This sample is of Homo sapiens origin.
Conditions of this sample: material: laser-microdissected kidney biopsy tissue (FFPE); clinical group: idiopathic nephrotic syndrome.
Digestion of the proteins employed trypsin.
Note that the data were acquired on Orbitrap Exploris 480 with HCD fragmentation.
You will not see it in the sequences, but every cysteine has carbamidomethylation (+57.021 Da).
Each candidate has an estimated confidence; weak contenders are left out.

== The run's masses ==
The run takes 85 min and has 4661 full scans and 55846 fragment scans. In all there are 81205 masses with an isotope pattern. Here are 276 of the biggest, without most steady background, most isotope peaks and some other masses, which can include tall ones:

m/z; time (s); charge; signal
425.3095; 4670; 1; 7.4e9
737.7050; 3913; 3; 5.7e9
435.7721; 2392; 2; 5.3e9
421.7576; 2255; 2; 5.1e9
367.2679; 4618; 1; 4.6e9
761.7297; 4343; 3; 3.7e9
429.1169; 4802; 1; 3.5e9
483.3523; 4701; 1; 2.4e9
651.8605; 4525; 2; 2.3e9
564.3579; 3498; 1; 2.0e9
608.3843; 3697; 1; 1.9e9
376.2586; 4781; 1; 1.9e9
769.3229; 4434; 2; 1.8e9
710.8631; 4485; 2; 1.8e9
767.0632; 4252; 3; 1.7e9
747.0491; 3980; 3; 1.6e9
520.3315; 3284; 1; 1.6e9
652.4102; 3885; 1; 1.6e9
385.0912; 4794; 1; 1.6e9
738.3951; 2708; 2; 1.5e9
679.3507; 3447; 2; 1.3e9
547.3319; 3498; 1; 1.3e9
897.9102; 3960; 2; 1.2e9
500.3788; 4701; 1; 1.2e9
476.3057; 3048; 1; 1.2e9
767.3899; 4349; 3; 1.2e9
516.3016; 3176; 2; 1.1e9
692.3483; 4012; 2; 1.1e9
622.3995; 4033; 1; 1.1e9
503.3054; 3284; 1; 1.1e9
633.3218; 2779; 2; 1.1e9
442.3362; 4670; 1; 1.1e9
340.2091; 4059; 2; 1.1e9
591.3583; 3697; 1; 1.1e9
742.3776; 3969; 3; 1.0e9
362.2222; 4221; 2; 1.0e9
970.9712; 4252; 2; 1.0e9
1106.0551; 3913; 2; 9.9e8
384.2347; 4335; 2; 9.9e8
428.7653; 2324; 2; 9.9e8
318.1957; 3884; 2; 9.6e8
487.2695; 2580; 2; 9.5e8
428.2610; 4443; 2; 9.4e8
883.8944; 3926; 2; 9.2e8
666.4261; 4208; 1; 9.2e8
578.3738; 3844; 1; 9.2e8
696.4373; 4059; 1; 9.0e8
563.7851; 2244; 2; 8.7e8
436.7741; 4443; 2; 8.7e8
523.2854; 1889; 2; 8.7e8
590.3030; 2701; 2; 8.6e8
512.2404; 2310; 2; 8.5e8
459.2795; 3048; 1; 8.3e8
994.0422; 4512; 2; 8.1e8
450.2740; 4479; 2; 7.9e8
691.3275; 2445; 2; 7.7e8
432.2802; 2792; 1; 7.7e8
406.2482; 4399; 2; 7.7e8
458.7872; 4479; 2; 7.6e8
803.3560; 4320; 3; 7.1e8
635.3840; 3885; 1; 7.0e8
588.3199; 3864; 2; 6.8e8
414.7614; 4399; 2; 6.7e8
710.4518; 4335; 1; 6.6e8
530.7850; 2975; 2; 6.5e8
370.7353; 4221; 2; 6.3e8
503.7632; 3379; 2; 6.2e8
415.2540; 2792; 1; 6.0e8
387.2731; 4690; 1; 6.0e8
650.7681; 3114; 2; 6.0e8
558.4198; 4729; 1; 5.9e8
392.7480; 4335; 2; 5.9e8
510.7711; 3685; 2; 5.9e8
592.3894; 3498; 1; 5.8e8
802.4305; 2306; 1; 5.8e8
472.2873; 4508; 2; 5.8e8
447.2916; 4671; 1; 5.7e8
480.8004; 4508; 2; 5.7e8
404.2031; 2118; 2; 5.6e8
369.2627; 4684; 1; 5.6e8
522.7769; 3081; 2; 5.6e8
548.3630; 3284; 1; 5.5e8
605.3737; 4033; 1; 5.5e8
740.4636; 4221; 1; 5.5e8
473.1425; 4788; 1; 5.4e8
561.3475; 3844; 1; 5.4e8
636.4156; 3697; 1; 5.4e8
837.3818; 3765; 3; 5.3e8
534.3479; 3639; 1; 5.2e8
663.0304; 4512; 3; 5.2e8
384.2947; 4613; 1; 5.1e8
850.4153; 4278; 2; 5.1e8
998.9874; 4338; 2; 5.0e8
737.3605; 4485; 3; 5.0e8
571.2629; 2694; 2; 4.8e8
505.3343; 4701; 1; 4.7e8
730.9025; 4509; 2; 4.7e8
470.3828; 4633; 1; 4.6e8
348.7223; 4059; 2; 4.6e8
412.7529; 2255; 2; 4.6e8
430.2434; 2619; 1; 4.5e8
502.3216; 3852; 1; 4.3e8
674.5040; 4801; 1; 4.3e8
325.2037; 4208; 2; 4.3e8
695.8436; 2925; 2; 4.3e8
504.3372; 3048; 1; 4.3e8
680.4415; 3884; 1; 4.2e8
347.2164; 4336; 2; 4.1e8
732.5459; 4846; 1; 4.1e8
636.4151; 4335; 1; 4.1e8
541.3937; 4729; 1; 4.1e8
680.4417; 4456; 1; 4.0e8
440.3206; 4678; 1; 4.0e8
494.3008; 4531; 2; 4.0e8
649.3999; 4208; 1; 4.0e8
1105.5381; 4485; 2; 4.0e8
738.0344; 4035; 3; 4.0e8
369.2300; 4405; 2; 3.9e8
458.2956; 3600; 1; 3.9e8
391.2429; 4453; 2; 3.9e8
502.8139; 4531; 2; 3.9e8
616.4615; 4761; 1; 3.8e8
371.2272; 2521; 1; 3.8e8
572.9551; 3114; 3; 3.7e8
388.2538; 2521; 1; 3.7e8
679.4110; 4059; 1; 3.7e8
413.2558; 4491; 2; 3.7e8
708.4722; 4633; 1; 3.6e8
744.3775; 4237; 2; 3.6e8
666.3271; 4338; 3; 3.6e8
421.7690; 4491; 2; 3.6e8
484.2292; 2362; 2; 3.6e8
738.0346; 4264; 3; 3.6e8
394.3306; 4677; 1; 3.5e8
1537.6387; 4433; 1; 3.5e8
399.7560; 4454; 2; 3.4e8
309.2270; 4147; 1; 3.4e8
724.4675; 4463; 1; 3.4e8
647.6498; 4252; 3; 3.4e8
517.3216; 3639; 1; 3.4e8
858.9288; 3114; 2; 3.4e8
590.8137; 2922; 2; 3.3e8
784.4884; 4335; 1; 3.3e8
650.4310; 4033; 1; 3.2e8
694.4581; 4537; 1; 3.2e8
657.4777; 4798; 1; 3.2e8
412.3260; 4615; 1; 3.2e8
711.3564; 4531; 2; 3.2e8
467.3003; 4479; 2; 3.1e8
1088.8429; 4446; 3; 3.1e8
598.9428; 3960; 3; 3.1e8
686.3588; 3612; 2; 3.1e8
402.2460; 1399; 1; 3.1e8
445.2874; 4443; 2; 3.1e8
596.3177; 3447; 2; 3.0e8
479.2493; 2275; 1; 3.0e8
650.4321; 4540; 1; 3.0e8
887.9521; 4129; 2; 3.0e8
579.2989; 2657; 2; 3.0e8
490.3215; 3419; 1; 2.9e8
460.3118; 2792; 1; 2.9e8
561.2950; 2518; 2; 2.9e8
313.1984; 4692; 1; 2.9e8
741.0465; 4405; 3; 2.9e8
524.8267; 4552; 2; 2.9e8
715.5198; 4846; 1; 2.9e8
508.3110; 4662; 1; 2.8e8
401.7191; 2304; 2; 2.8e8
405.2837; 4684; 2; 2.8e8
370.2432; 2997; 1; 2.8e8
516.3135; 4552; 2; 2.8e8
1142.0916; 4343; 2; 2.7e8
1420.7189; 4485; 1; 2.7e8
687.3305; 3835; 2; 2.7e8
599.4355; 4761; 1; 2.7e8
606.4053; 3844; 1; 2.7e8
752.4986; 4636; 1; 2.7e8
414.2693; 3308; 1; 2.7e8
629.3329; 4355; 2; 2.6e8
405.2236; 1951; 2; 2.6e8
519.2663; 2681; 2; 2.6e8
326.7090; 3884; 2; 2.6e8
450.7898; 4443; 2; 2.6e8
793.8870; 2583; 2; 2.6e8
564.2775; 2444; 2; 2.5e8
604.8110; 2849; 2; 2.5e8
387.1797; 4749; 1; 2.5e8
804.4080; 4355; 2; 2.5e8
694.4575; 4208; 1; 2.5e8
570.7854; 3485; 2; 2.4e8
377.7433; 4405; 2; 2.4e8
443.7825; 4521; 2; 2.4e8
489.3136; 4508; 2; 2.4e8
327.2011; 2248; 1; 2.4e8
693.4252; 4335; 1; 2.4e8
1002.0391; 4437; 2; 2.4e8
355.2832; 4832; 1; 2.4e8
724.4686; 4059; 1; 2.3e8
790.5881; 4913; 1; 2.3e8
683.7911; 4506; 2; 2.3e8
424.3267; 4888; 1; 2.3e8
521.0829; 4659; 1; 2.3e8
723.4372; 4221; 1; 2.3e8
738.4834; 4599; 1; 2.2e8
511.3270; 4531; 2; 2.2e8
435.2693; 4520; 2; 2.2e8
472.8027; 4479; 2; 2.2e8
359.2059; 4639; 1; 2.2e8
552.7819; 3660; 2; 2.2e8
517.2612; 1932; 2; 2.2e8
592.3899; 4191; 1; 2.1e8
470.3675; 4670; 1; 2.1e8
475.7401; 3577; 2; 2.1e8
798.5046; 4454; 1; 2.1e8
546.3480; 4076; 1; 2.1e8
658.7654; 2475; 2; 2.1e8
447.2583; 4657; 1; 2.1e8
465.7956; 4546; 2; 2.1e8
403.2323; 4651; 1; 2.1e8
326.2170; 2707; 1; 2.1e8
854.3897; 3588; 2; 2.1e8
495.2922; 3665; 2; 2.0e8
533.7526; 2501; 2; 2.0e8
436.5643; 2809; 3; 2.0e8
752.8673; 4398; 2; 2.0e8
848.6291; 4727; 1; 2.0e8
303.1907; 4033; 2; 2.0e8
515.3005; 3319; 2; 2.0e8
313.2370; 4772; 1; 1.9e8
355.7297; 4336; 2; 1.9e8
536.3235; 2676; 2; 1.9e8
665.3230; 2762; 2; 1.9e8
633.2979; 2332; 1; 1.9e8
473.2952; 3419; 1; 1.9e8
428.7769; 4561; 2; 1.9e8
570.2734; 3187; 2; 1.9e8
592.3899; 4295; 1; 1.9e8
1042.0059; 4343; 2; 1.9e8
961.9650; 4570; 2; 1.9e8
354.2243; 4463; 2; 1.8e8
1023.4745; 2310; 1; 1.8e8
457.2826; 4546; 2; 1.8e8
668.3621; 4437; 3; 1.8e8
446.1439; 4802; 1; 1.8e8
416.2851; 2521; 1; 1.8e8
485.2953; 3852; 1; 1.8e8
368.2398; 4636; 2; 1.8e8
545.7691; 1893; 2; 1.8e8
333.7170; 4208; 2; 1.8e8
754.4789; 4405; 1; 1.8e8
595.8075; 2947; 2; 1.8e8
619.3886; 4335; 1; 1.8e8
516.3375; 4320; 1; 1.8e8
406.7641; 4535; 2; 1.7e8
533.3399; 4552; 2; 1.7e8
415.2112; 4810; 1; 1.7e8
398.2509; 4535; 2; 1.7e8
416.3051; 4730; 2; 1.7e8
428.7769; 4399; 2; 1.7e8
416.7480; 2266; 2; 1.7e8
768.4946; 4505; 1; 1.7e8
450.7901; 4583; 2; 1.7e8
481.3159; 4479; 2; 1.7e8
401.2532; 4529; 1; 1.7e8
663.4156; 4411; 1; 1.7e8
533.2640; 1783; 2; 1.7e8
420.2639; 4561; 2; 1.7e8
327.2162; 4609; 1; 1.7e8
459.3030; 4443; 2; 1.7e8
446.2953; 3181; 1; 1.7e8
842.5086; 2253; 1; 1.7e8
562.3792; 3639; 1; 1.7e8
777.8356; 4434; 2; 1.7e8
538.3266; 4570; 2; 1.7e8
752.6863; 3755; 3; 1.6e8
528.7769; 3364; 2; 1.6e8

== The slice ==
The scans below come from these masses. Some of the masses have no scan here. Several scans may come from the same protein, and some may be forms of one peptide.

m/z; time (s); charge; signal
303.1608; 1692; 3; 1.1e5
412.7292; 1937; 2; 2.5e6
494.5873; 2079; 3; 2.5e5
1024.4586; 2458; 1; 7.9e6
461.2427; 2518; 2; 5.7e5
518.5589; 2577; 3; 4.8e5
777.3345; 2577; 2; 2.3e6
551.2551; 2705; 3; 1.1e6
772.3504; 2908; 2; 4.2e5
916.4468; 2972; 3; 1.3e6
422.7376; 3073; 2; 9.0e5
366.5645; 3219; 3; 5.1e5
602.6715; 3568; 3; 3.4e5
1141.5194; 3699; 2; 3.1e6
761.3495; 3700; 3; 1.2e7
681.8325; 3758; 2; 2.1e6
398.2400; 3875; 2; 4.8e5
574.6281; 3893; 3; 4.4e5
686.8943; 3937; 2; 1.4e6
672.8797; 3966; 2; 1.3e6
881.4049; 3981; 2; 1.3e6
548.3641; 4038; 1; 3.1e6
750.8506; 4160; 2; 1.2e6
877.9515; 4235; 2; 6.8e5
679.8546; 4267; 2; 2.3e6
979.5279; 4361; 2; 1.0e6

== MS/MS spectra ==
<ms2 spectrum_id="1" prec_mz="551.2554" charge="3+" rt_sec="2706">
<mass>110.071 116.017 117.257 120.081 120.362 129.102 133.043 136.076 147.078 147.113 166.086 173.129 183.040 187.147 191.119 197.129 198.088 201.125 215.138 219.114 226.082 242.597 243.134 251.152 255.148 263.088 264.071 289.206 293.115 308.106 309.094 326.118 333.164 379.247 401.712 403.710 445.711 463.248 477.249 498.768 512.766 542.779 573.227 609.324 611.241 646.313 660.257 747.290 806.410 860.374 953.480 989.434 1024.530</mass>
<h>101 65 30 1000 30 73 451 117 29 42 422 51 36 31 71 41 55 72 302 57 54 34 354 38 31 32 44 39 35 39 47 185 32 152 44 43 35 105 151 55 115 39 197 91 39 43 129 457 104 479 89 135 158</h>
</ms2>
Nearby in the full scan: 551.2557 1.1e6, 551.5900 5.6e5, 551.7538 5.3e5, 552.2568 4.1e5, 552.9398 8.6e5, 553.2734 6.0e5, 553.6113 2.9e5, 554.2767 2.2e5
Best match: KLHPTDNFAQSSCF (high)
From: Phenazine biosynthesis-like domain-containing protein (PBLD, P30039)
Peak labels: y1 = 166.086; y2 = 326.118; b3 = 379.247; b7 = 806.410; b7 2+ = 403.710; b8 = 953.480; b8 2+ = 477.249; b9 = 1024.530; b9 2+ = 512.766; y2-H2O = 308.106; Imm-H = 110.071; Imm-F = 120.081; Imm-C(cam) = 133.043

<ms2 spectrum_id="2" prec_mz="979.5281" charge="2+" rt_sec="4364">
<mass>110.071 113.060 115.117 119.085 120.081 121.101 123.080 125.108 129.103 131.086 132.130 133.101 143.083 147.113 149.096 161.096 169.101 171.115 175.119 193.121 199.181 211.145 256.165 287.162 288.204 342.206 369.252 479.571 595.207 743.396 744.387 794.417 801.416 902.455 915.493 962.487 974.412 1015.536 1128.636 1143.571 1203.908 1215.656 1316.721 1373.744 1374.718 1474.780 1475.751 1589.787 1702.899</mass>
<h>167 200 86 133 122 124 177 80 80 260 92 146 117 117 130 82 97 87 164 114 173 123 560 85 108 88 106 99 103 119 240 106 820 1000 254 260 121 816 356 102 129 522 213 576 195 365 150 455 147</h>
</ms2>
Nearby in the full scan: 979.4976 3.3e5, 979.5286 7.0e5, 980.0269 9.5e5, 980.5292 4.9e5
Best match: AAILDTGTSLITGPTEEIR (very high)
From: Napsin-A (NAPSA, O96009)
Peak labels: y1 = 175.119; y2 = 288.204; y6 = 744.387; y7 = 801.416; y8 = 902.455; y9 = 1015.536; y10 = 1128.636; y11 = 1215.656; y12 = 1316.721; y13 = 1373.744; y14 = 1474.780; y15 = 1589.787; y16 = 1702.899; b2 = 143.083; b3 = 256.165; b4 = 369.252; b8 = 743.396; int. ILD = 342.206

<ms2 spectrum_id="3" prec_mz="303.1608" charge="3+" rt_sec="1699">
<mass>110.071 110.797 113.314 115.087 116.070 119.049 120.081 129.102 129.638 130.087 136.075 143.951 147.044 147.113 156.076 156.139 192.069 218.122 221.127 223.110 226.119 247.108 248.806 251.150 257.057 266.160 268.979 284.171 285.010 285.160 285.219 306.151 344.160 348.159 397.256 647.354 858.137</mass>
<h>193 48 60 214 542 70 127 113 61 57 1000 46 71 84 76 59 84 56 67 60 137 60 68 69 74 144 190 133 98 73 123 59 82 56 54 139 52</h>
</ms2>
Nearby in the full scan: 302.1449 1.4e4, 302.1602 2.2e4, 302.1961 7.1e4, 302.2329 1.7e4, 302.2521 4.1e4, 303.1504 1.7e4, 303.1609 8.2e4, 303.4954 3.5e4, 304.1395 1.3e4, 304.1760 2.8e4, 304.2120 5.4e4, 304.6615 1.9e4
Best match: YPSYIHK (very high)
From: Serine hydrolase BPHL (BPHL, Q86WA6)
Peak labels: y1 = 147.113; y2 = 284.171; y3 = 397.256; y5 = 647.354; y6 3+ = 248.806; b3 = 348.159; y1-H2O = 129.102; y1-NH3 = 130.087; y2-H2O = 266.160; Imm-H = 110.071; Imm-Y = 136.075

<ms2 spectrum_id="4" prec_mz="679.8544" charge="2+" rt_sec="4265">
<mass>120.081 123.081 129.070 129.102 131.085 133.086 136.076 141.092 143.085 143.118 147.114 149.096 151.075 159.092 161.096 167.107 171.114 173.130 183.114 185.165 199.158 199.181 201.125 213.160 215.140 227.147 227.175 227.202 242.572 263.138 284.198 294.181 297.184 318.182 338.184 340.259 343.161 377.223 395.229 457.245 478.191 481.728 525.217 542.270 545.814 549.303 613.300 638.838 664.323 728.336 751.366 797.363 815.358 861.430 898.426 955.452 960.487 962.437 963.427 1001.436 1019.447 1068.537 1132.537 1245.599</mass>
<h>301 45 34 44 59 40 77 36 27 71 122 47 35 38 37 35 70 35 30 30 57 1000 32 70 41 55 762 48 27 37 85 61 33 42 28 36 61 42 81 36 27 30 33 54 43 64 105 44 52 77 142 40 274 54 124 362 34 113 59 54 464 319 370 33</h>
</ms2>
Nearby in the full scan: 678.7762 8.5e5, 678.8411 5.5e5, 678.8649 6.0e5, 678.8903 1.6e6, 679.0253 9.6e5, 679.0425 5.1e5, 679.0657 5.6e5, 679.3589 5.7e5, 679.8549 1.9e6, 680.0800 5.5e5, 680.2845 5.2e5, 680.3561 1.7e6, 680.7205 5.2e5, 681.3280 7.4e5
Best match: LLLGFSDAM[Oxidation]TFK (low); alternatively ILLGFSDAM[Oxidation]TFK (low)
The sequence fits with Ile and with Leu.
From: UDP-glucuronosyltransferase 1A9 (UGT1A9, O60656) (or a close relative)
Peak labels under the best match: y1 = 147.114; y2 = 294.181; y3 = 395.229; y4 = 542.270; y5 = 613.300; y6 = 728.336; y7 = 815.358; y8 = 962.437; y9 = 1019.447; y10 = 1132.537; y11 = 1245.599; b2 = 227.175; b3 = 340.259; y1-H2O = 129.102; y3-H2O = 377.223; y5-CH4SO = 549.303; y7-CH4SO = 751.366; y7-H2O = 797.363; y8-CH4SO = 898.426; y9-CH4SO = 955.452; y9-H2O = 1001.436; y10-CH4SO = 1068.537; a2 = 199.181; int. LG-CO = 143.118; int. LG = 171.114; int. LLG = 284.198; int. LGF = 318.182; Imm-F = 120.081

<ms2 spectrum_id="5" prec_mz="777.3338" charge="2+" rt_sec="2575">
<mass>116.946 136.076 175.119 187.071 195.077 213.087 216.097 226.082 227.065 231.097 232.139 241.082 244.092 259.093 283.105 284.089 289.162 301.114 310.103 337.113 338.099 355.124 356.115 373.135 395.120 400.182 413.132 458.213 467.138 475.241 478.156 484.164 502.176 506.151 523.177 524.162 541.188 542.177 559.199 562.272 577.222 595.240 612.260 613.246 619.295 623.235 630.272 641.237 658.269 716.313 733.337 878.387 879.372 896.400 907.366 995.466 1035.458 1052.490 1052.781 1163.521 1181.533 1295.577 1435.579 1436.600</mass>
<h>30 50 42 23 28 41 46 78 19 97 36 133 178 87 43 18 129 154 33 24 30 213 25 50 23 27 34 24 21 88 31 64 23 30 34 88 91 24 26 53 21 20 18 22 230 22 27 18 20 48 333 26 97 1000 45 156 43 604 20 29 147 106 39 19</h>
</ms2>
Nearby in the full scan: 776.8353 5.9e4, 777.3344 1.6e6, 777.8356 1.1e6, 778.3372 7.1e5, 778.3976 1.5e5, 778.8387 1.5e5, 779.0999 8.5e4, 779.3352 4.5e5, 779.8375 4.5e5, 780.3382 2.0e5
Best match: EENEGVYNGSWGGR (very high)
From: Alpha-aminoadipic semialdehyde dehydrogenase (ALDH7A1, P49419)
Peak labels: y1 = 175.119; y2 = 232.139; y3 = 289.162; y4 = 475.241; y5 = 562.272; y6 = 619.295; y7 = 733.337; y8 = 896.400; y9 = 995.466; y10 = 1052.490; y11 = 1181.533; y12 = 1295.577; b2 = 259.093; b3 = 373.135; b4 = 502.176; b5 = 559.199; b6 = 658.269; y4-NH3 = 458.213; y7-NH3 = 716.313; y8-H2O = 878.387; y8-NH3 = 879.372; y10-NH3 = 1035.458; y11-H2O = 1163.521; b2-H2O = 241.082; b3-H2O = 355.124; b4-H2O = 484.164; b5-H2O = 541.188; b5-NH3 = 542.177; b6-NH3 = 641.237; a2 = 231.097; a6 = 630.272; int. EG = 187.071; int. EN-CO = 216.097; int. EN-H2O = 226.082; int. EN = 244.092; int. NEG-H2O = 283.105; int. NEG = 301.114; int. NEGV = 400.182; Imm-Y = 136.076

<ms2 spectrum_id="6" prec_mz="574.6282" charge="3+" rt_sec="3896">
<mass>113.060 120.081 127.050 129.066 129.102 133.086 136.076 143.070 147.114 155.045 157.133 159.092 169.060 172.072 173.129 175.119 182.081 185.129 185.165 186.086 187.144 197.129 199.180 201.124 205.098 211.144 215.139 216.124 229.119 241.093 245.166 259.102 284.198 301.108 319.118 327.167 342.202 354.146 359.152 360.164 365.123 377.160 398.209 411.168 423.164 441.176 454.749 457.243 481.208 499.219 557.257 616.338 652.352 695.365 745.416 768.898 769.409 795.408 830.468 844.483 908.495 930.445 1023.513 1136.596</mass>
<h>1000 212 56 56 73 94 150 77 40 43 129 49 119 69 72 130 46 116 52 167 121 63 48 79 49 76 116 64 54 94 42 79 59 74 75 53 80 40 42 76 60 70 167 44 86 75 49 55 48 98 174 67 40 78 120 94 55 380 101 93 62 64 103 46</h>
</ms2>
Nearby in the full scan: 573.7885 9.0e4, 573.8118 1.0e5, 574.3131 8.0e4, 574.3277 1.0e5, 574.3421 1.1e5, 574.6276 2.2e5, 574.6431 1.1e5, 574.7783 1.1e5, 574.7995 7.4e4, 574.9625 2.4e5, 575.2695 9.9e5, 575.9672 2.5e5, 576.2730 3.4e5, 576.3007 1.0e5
Best match: GQFSTDELVAEVEK[Methyl]R (very low); alternatively GQFSTDELVAEVE[Methyl]KR (very low); alternatively GQFSTDELVAE[Methyl]VEKR (very low)
Localization is not certain.
From: Clathrin heavy chain 1 (CLTC, Q00610) (or a close relative), if the peptide is right
Peak labels under the best match: y1 = 175.119; y6 = 745.416; y7 = 844.483; y12 2+ = 695.365; y13 2+ = 768.898; b2 = 186.086; b2-NH3 = 169.060; Imm-F = 120.081

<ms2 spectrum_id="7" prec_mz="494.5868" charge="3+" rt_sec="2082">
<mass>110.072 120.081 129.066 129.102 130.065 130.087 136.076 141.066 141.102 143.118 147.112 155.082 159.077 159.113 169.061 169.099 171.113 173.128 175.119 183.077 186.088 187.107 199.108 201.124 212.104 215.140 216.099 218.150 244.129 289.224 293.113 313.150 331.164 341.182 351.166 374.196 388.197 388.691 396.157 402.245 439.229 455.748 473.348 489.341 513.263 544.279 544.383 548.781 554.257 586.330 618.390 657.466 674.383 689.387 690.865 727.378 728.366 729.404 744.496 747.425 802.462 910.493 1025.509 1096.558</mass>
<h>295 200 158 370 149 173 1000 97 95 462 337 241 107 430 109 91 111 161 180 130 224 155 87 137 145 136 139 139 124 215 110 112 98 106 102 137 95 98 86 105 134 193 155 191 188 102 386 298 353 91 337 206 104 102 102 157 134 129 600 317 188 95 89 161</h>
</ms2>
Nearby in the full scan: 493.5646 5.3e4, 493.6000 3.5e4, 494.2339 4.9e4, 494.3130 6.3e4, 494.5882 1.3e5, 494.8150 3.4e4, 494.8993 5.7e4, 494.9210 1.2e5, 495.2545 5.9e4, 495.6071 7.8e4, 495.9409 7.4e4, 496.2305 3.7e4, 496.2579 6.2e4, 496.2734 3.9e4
Best match: QASVADYEETVK[Methyl]K (high)
From: Alpha-aminoadipic semialdehyde dehydrogenase (ALDH7A1, P49419)
Peak labels: y1 = 147.112; y2 = 289.224; y4 = 489.341; y5 = 618.390; y6 = 747.425; y7 = 910.493; y7 2+ = 455.748; y8 = 1025.509; y8 2+ = 513.263; y9 = 1096.558; y9 2+ = 548.781; y1-H2O = 129.102; y1-NH3 = 130.087; y6-H2O = 729.404; b2-NH3 = 183.077; b5-H2O = 439.229; b6-H2O = 554.257; Imm-Y = 136.076

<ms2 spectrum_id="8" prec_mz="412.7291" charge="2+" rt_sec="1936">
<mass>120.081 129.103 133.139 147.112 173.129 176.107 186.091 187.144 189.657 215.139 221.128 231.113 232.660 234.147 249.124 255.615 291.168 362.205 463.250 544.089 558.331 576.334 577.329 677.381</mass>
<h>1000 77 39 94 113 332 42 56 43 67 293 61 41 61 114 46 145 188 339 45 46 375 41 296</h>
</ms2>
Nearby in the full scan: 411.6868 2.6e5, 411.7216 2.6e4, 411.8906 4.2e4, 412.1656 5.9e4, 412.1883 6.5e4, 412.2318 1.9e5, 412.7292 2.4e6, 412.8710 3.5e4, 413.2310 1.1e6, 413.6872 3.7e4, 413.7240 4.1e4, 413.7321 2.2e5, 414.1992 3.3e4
Best match: FTITAGSK (very high)
From: Fatty acid-binding protein, liver (FABP1, P07148)
Peak labels: y1 = 147.112; y2 = 234.147; y3 = 291.168; y6 = 576.334; y7 = 677.381; b2 = 249.124; b3 = 362.205; b4 = 463.250; y1-H2O = 129.103; y6-H2O = 558.331; b2-H2O = 231.113; a2 = 221.128; int. TI-CO = 187.144; int. TI = 215.139; Imm-F = 120.081

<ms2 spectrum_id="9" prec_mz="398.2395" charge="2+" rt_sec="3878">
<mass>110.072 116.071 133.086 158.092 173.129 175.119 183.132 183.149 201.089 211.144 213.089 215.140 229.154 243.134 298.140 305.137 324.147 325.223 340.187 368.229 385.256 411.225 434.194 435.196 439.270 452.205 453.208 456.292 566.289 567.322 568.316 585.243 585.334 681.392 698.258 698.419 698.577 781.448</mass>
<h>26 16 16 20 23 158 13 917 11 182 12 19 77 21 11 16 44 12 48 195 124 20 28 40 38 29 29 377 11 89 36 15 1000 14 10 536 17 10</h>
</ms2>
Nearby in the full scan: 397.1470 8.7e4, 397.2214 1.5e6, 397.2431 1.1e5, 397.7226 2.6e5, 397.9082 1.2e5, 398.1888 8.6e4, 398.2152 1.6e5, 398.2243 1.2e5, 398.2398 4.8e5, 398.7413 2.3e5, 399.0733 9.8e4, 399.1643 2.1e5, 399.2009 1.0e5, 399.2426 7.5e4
Best match: PIEAPIR (very high)
From: Cytochrome c oxidase subunit 2 (MT-CO2, P00403)
Peak labels: y1 = 175.119; y3 = 385.256; y4 = 456.292; y5 = 585.334; y6 = 698.419; b2 = 211.144; b3 = 340.187; b4 = 411.225; y1-NH3 = 158.092; y3-NH3 = 368.229; y4-NH3 = 439.270; y5-H2O = 567.322; y6-NH3 = 681.392; a2 = 183.149; int. EA = 201.089; int. IE-CO = 215.140; int. IE = 243.134; int. EAP = 298.140

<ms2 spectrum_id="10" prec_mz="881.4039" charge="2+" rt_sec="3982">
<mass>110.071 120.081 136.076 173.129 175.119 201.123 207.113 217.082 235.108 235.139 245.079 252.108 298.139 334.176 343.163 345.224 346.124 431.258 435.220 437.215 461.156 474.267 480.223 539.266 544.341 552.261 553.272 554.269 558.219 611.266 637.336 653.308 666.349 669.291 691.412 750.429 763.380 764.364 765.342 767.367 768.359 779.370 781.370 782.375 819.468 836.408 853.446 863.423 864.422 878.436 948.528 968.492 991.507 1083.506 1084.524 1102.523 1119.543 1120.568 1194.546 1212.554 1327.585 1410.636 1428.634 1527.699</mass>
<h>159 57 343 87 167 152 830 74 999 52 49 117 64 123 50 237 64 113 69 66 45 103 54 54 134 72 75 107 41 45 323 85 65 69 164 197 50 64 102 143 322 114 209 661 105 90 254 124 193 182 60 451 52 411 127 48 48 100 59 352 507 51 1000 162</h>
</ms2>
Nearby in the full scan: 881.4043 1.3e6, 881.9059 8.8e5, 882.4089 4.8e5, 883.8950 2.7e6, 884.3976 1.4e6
Best match: AYVTDEDSMIYEGIR (very high)
From: Serine hydrolase BPHL (BPHL, Q86WA6)
Peak labels: y1 = 175.119; y3 = 345.224; y4 = 474.267; y5 = 637.336; y8 = 968.492; y9 = 1083.506; y10 = 1212.554; y11 = 1327.585; y12 = 1428.634; y13 = 1527.699; y13 2+ = 764.364; b2 = 235.108; b3 = 334.176; b4 = 435.220; y7-NH3 = 864.422; y10-H2O = 1194.546; y12-H2O = 1410.636; a2 = 207.113; int. VT-CO = 173.129; int. VT = 201.123; int. TD = 217.082; int. DE = 245.079; int. TDE = 346.124; Imm-Y = 136.076

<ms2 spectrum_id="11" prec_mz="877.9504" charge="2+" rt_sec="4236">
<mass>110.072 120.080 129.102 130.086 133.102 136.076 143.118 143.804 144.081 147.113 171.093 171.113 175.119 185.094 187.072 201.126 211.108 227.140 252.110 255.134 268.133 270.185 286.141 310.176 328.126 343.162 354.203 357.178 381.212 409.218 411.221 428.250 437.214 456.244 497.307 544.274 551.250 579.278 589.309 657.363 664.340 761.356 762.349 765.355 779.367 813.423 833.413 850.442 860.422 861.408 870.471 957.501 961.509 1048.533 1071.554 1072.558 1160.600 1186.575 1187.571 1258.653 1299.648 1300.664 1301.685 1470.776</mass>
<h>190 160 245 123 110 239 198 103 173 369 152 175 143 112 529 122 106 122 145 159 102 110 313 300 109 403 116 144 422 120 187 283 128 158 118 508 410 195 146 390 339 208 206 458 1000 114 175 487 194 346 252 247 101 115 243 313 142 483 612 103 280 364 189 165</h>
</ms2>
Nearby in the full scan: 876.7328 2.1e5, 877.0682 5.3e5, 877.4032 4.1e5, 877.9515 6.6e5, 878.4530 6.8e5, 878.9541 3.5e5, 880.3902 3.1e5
Best match: GEVGLLDNSGGVIYAYK (very high)
From: Peroxisomal sarcosine oxidase (PIPOX, Q9P0Z9)
Peak labels: y1 = 147.113; y2 = 310.176; y3 = 381.212; y4 = 544.274; y5 = 657.363; y8 = 870.471; y9 = 957.501; y10 = 1071.554; y11 = 1186.575; y12 = 1299.648; b2 = 187.072; b3 = 286.141; b4 = 343.162; b5 = 456.244; y1-H2O = 129.102; y1-NH3 = 130.086; b3-H2O = 268.133; a5 = 428.250; Imm-Y = 136.076; y10 iso1 = 1072.558; y11 iso1 = 1187.571

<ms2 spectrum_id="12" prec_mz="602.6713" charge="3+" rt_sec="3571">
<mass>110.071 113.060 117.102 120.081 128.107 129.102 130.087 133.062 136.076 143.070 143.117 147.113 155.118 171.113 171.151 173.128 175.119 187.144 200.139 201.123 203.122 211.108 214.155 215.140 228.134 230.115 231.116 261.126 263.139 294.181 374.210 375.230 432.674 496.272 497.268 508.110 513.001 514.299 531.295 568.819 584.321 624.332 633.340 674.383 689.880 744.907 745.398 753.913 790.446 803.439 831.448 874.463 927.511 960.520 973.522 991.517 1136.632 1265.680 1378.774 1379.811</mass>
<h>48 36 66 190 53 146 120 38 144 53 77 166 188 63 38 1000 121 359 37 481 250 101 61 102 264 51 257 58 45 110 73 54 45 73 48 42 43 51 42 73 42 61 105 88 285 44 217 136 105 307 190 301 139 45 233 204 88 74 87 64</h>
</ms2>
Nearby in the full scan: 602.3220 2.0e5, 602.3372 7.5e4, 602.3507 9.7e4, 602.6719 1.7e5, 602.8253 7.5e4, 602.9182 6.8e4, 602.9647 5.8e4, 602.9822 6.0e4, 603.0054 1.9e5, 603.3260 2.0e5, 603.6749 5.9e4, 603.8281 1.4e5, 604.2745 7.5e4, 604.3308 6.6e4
Best match: none found

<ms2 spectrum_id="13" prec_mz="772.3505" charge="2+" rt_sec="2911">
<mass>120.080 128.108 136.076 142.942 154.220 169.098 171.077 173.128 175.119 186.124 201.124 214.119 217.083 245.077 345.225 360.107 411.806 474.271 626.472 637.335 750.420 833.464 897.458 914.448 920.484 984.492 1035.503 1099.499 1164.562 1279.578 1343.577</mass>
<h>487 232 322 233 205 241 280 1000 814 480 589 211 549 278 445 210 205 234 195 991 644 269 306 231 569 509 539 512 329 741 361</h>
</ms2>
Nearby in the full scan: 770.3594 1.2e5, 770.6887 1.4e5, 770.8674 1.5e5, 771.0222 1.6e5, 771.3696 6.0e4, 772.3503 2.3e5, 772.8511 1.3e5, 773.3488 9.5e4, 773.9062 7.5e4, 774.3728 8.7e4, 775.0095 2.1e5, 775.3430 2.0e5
Relative to scan 10, this peptide measures about 218.11 Da lighter. Recurring here: that scan's y1, y3, y4 and y5.
Best match: VTDEDSM[Oxidation]IYEGIR (very high)
From: Serine hydrolase BPHL (BPHL, Q86WA6)
Peak labels: y1 = 175.119; y3 = 345.225; y4 = 474.271; y5 = 637.335; y6 = 750.420; y7 = 897.458; y8 = 984.492; y9 = 1099.499; y11 = 1343.577; b2 = 201.124; y8-CH4SO = 920.484; y10-CH4SO = 1164.562; y11-CH4SO = 1279.578; a2 = 173.128; int. TD = 217.083; int. DE = 245.077; int. DED = 360.107; Imm-Y = 136.076

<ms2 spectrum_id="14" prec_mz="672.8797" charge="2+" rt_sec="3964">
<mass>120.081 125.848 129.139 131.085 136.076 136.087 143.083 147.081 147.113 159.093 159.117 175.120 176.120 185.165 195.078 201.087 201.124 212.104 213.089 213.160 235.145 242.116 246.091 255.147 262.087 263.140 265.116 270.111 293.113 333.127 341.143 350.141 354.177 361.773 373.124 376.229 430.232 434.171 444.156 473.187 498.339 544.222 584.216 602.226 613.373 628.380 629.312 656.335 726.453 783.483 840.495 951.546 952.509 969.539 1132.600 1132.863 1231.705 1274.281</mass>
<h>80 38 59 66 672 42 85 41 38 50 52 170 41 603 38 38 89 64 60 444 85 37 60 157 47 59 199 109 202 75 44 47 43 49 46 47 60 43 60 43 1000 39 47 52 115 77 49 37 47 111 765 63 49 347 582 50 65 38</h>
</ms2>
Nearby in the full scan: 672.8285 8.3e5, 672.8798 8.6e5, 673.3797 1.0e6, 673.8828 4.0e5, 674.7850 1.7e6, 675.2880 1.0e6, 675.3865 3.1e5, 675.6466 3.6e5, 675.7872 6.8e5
Best match: IVYEGGIDPILR (very high)
From: Eosinophil peroxidase (EPX, P11678)
Peak labels: y1 = 175.120; y4 = 498.339; y5 = 613.373; y6 = 726.453; y7 = 783.483; y8 = 840.495; y9 = 969.539; y10 = 1132.600; b2 = 213.160; b3 = 376.229; y9-NH3 = 952.509; a2 = 185.165; int. DP = 213.089; int. VY-CO = 235.145; int. VY = 263.140; int. YE = 293.113; Imm-Y = 136.076

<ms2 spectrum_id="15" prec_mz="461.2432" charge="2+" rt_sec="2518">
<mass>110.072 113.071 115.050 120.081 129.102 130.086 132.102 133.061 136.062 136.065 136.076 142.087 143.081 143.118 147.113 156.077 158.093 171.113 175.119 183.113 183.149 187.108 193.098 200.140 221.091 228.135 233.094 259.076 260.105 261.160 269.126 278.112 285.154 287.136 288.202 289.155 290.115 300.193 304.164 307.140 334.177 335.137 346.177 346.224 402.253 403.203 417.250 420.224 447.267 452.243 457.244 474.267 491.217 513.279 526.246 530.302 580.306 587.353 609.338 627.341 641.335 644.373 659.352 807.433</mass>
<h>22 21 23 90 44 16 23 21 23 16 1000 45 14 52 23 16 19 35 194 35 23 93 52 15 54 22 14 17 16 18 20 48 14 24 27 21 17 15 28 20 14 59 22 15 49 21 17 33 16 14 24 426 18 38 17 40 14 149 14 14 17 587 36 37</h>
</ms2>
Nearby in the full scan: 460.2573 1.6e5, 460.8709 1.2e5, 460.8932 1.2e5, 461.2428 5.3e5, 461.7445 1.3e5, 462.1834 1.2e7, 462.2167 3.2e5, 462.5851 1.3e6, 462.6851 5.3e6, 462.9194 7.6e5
Best match: GGYGLGLER (very high)
From: Asparagine--tRNA ligase, cytoplasmic (NARS1, O43776)
Peak labels: y1 = 175.119; y2 = 304.164; y3 = 417.250; y4 = 474.267; y5 = 587.353; y6 = 644.373; y7 = 807.433; b2 = 115.050; b3 = 278.112; b4 = 335.137; y1-NH3 = 158.093; y2-NH3 = 287.136; y4-NH3 = 457.244; y6-NH3 = 627.341; b3-H2O = 260.105; a4 = 307.140; precursor-H2O 2+ = 452.243; int. GL-CO = 143.118; int. GL = 171.113; int. GY-CO = 193.098; int. GY = 221.091; int. GLG = 228.135; int. YGL = 334.177; Imm-Y = 136.076

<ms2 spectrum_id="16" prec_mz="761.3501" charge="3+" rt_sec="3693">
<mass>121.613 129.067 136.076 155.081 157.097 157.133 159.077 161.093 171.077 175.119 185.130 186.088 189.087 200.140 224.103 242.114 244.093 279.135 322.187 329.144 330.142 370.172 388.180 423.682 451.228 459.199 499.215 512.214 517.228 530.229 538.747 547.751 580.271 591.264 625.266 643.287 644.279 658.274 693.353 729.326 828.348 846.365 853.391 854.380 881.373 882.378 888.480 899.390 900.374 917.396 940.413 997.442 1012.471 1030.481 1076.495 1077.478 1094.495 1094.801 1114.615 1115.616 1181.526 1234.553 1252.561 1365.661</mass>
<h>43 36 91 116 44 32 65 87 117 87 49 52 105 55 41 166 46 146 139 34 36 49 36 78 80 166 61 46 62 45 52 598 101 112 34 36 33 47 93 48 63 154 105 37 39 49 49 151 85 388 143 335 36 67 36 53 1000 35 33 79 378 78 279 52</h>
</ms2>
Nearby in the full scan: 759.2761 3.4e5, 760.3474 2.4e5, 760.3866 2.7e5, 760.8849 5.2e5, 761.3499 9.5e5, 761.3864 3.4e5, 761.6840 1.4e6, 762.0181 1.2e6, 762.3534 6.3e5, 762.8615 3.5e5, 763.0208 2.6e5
Best match: unknown

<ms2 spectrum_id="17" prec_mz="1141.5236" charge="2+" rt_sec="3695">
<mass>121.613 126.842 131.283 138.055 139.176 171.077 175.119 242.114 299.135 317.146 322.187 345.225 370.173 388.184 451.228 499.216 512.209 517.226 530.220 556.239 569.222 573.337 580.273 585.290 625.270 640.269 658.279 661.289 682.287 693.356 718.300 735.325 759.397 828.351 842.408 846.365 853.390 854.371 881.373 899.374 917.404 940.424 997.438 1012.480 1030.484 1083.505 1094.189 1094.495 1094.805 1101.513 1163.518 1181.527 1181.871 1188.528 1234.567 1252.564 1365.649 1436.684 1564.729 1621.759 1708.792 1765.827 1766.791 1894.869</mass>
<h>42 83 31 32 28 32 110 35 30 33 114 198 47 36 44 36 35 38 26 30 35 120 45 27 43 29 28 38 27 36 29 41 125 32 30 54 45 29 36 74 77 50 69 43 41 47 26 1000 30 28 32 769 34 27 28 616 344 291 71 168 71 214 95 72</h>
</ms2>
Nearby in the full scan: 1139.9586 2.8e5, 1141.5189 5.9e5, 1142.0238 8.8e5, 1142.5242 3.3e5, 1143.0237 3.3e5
Best match: unidentified

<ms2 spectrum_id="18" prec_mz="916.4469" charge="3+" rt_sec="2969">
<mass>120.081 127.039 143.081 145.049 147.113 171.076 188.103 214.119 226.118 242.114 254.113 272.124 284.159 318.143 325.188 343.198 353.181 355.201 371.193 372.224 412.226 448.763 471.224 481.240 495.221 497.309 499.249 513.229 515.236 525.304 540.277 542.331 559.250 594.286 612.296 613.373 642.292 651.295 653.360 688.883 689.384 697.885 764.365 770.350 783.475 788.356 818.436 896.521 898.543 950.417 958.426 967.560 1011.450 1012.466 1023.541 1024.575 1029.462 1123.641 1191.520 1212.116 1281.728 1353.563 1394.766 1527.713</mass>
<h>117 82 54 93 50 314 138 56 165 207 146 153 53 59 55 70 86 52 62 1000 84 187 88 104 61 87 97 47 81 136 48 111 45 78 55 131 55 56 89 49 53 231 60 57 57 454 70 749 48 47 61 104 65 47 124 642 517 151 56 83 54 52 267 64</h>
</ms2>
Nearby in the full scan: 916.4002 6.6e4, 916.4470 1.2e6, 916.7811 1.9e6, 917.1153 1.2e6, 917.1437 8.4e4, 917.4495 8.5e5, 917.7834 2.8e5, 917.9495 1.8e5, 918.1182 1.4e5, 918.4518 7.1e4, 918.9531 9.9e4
Best match: no peptide assigned

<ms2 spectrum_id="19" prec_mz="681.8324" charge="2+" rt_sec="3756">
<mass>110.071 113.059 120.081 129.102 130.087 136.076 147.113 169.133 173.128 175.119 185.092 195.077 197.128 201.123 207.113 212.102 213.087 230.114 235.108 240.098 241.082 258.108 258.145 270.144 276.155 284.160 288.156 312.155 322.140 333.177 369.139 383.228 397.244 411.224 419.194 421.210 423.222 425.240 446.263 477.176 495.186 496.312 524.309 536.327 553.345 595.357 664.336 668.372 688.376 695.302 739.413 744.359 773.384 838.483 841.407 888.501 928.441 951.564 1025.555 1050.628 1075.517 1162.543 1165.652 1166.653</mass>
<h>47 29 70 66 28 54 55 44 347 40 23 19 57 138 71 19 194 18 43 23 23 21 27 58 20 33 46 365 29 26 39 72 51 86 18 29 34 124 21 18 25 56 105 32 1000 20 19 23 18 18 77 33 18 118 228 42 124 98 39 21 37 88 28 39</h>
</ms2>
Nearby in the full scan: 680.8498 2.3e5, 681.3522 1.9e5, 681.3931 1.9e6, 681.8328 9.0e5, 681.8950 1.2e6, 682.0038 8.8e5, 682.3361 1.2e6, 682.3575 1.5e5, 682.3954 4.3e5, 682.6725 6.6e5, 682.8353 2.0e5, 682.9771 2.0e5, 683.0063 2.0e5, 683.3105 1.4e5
Best match: SLSFSPGYTFEK (very high)
From: UDP-glucuronosyltransferase 2B7 (UGT2B7, P16662)
Peak labels: y1 = 147.113; y2 = 276.155; y3 = 423.222; y6 = 744.359; y7 = 841.407; y7 2+ = 421.210; y8 = 928.441; y9 = 1075.517; y10 = 1162.543; b2 = 201.123; b3 = 288.156; y1-H2O = 129.102; y1-NH3 = 130.087; y2-H2O = 258.145; b3-H2O = 270.144; a2 = 173.128; int. SFS = 322.140; int. SFSP = 419.194; int. PGYTFE = 695.302; Imm-F = 120.081; Imm-Y = 136.076

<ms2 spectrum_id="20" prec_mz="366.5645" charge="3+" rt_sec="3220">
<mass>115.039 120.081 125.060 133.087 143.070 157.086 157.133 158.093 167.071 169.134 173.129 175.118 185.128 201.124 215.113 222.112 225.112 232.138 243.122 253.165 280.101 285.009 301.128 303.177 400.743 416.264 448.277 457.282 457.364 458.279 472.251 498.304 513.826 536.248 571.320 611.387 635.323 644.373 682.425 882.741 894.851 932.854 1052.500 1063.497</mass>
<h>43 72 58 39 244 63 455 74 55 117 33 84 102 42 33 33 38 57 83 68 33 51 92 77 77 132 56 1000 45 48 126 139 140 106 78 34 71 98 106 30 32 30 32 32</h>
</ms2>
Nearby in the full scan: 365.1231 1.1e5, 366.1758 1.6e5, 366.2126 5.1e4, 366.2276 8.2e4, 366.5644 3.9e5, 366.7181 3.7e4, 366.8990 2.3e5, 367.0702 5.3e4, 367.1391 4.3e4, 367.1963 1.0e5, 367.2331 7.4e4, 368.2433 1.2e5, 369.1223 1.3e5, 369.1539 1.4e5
Best match: AILRLDLAGR (very high)
From: Actin, cytoplasmic 2 (ACTG1, P63261) (or a close relative)
Peak labels: y1 = 175.118; y2 = 232.138; y3 = 303.177; y4 = 416.264; y6 = 644.373; y7 2+ = 400.743; y8 2+ = 457.282; y9 2+ = 513.826; b2 = 185.128; b6 = 682.425; y1-NH3 = 158.093; y2-NH3 = 215.113; y8-H2O 2+ = 448.277; a2 = 157.133; int. LRLD = 498.304

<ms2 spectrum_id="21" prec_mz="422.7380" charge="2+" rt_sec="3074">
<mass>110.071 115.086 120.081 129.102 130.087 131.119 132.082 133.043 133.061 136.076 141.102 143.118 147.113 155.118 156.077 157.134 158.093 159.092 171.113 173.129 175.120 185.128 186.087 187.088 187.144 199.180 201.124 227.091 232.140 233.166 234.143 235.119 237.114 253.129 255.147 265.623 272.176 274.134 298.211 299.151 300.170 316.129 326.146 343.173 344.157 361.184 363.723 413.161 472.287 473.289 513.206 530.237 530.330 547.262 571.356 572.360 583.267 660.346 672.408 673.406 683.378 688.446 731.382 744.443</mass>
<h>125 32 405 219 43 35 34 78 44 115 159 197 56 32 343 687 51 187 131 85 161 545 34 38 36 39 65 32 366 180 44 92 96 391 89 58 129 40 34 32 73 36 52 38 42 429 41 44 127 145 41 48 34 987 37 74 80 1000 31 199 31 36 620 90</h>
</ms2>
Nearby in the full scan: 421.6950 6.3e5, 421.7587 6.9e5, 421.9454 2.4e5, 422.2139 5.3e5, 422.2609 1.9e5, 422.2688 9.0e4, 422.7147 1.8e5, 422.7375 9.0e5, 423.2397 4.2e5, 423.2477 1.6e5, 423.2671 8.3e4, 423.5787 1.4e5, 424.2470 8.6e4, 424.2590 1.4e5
Best match: LALWEGR (very high)
From: FERM, ARHGEF and pleckstrin domain-containing protein 1 (FARP1, Q9Y4F1)
Peak labels: y1 = 175.120; y2 = 232.140; y3 = 361.184; y4 = 547.262; y4 2+ = 274.134; y5 = 660.346; y6 = 731.382; b2 = 185.128; b3 = 298.211; y1-NH3 = 158.093; y3-H2O = 343.173; y3-NH3 = 344.157; y4-NH3 = 530.237; y4-NH3 2+ = 265.623; a2 = 157.134; int. LW-CO = 272.176; int. LW = 300.170; int. WE = 316.129; Imm-W = 159.092

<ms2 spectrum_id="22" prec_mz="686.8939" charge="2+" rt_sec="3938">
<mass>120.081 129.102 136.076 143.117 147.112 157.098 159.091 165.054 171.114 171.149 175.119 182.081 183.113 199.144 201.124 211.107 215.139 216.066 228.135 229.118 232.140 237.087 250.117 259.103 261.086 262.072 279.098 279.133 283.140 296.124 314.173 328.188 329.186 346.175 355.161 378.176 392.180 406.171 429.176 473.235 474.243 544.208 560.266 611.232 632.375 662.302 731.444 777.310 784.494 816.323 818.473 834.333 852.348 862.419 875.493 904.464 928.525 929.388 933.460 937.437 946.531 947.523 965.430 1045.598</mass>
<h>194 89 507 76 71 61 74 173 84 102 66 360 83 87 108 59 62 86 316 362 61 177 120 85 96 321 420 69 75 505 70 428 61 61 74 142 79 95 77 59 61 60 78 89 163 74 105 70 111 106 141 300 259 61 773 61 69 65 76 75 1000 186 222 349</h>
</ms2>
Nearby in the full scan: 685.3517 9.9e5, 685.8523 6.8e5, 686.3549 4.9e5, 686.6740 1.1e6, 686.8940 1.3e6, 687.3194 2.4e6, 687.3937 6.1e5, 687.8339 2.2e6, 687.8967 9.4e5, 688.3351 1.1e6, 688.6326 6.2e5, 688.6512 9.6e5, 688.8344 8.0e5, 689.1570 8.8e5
Best match: LDVVAGSVTVLSGR (very high)
From: EMILIN-1 (EMILIN1, Q9Y6C2)
Peak labels: y1 = 175.119; y2 = 232.140; y6 = 632.375; y7 = 731.444; y8 = 818.473; y9 = 875.493; y10 = 946.531; y11 = 1045.598; b2 = 229.118; b3 = 328.188; y10-H2O = 928.525; b2-H2O = 211.107; a2 = 201.124; int. VAG = 228.135; int. DVV = 314.173

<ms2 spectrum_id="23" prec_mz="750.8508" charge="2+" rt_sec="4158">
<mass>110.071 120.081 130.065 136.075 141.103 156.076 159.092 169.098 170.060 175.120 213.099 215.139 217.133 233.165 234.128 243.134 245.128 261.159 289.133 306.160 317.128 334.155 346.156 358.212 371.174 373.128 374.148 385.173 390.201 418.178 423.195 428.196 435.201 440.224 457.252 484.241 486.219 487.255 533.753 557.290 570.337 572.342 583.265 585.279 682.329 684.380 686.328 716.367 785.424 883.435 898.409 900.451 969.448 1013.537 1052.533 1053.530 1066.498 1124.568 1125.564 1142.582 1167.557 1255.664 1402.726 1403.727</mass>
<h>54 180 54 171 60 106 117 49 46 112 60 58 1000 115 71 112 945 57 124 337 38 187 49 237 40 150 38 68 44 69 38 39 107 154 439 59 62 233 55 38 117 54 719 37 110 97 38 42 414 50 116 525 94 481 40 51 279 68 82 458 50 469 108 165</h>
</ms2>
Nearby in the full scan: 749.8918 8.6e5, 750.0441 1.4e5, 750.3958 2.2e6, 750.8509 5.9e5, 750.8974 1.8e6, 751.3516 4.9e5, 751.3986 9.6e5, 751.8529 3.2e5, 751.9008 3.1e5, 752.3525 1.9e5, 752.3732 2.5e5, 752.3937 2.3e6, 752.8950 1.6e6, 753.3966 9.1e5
Best match: WFTPASEVPLCGH (very high)
From: Phenazine biosynthesis-like domain-containing protein (PBLD, P30039)
Peak labels: y1 = 156.076; y2 = 213.099; y3 = 373.128; y5 = 583.265; y6 = 682.329; y8 = 898.409; y9 = 969.448; y10 = 1066.498; y10 2+ = 533.753; y11 = 1167.557; b2 = 334.155; b3 = 435.201; b5-H2O = 585.279; a2 = 306.160; int. PLC = 371.174; int. PASE = 385.173; int. PLCG = 428.196; int. PASEV = 484.241; Imm-H = 110.071; Imm-F = 120.081; Imm-W = 159.092

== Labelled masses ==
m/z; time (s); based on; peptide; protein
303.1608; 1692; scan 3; YPSYIHK; BPHL
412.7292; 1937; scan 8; FTITAGSK; FABP1
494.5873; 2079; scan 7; QASVADYEETVK[Methyl]K; ALDH7A1
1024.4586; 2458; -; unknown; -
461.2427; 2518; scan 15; GGYGLGLER; NARS1
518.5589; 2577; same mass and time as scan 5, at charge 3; EENEGVYNGSWGGR; ALDH7A1
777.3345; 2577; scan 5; EENEGVYNGSWGGR; ALDH7A1
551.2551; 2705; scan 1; KLHPTDNFAQSSCF; PBLD
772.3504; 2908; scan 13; VTDEDSM[Oxidation]IYEGIR; BPHL
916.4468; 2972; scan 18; unknown; -
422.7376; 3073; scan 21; LALWEGR; FARP1
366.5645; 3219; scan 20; AILRLDLAGR; ACTG1 (or a close relative)
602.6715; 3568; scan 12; unknown; -
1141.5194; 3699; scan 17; unknown; -
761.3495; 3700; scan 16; unknown; -
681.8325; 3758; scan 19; SLSFSPGYTFEK; UGT2B7
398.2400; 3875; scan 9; PIEAPIR; MT-CO2
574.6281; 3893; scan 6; GQFSTDELVAEVEK[Methyl]R (only a guess); CLTC (or a close relative), if the peptide is right
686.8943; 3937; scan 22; LDVVAGSVTVLSGR; EMILIN1
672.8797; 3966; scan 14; IVYEGGIDPILR; EPX
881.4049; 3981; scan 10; AYVTDEDSMIYEGIR; BPHL
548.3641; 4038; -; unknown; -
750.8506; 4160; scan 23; WFTPASEVPLCGH; PBLD
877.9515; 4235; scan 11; GEVGLLDNSGGVIYAYK; PIPOX
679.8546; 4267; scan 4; LLLGFSDAM[Oxidation]TFK (I or L uncertain); UGT1A9 (or a close relative)
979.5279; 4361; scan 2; AAILDTGTSLITGPTEEIR; NAPSA

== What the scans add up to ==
- Scans 1 and 23: 2 peptides of Phenazine biosynthesis-like domain-containing protein (PBLD, P30039). These scans cover residues 52-65 and 69-81 of its 288 residues.
- Scans 3, 10 and 13: 3 peptides of Serine hydrolase BPHL (BPHL, Q86WA6). These scans cover residues 152-158 and 166-180 of its 291 residues.
- Scans 5 and 7: 2 peptides of Alpha-aminoadipic semialdehyde dehydrogenase (ALDH7A1, P49419). These scans cover residues 49-62 and 82-94 of its 539 residues.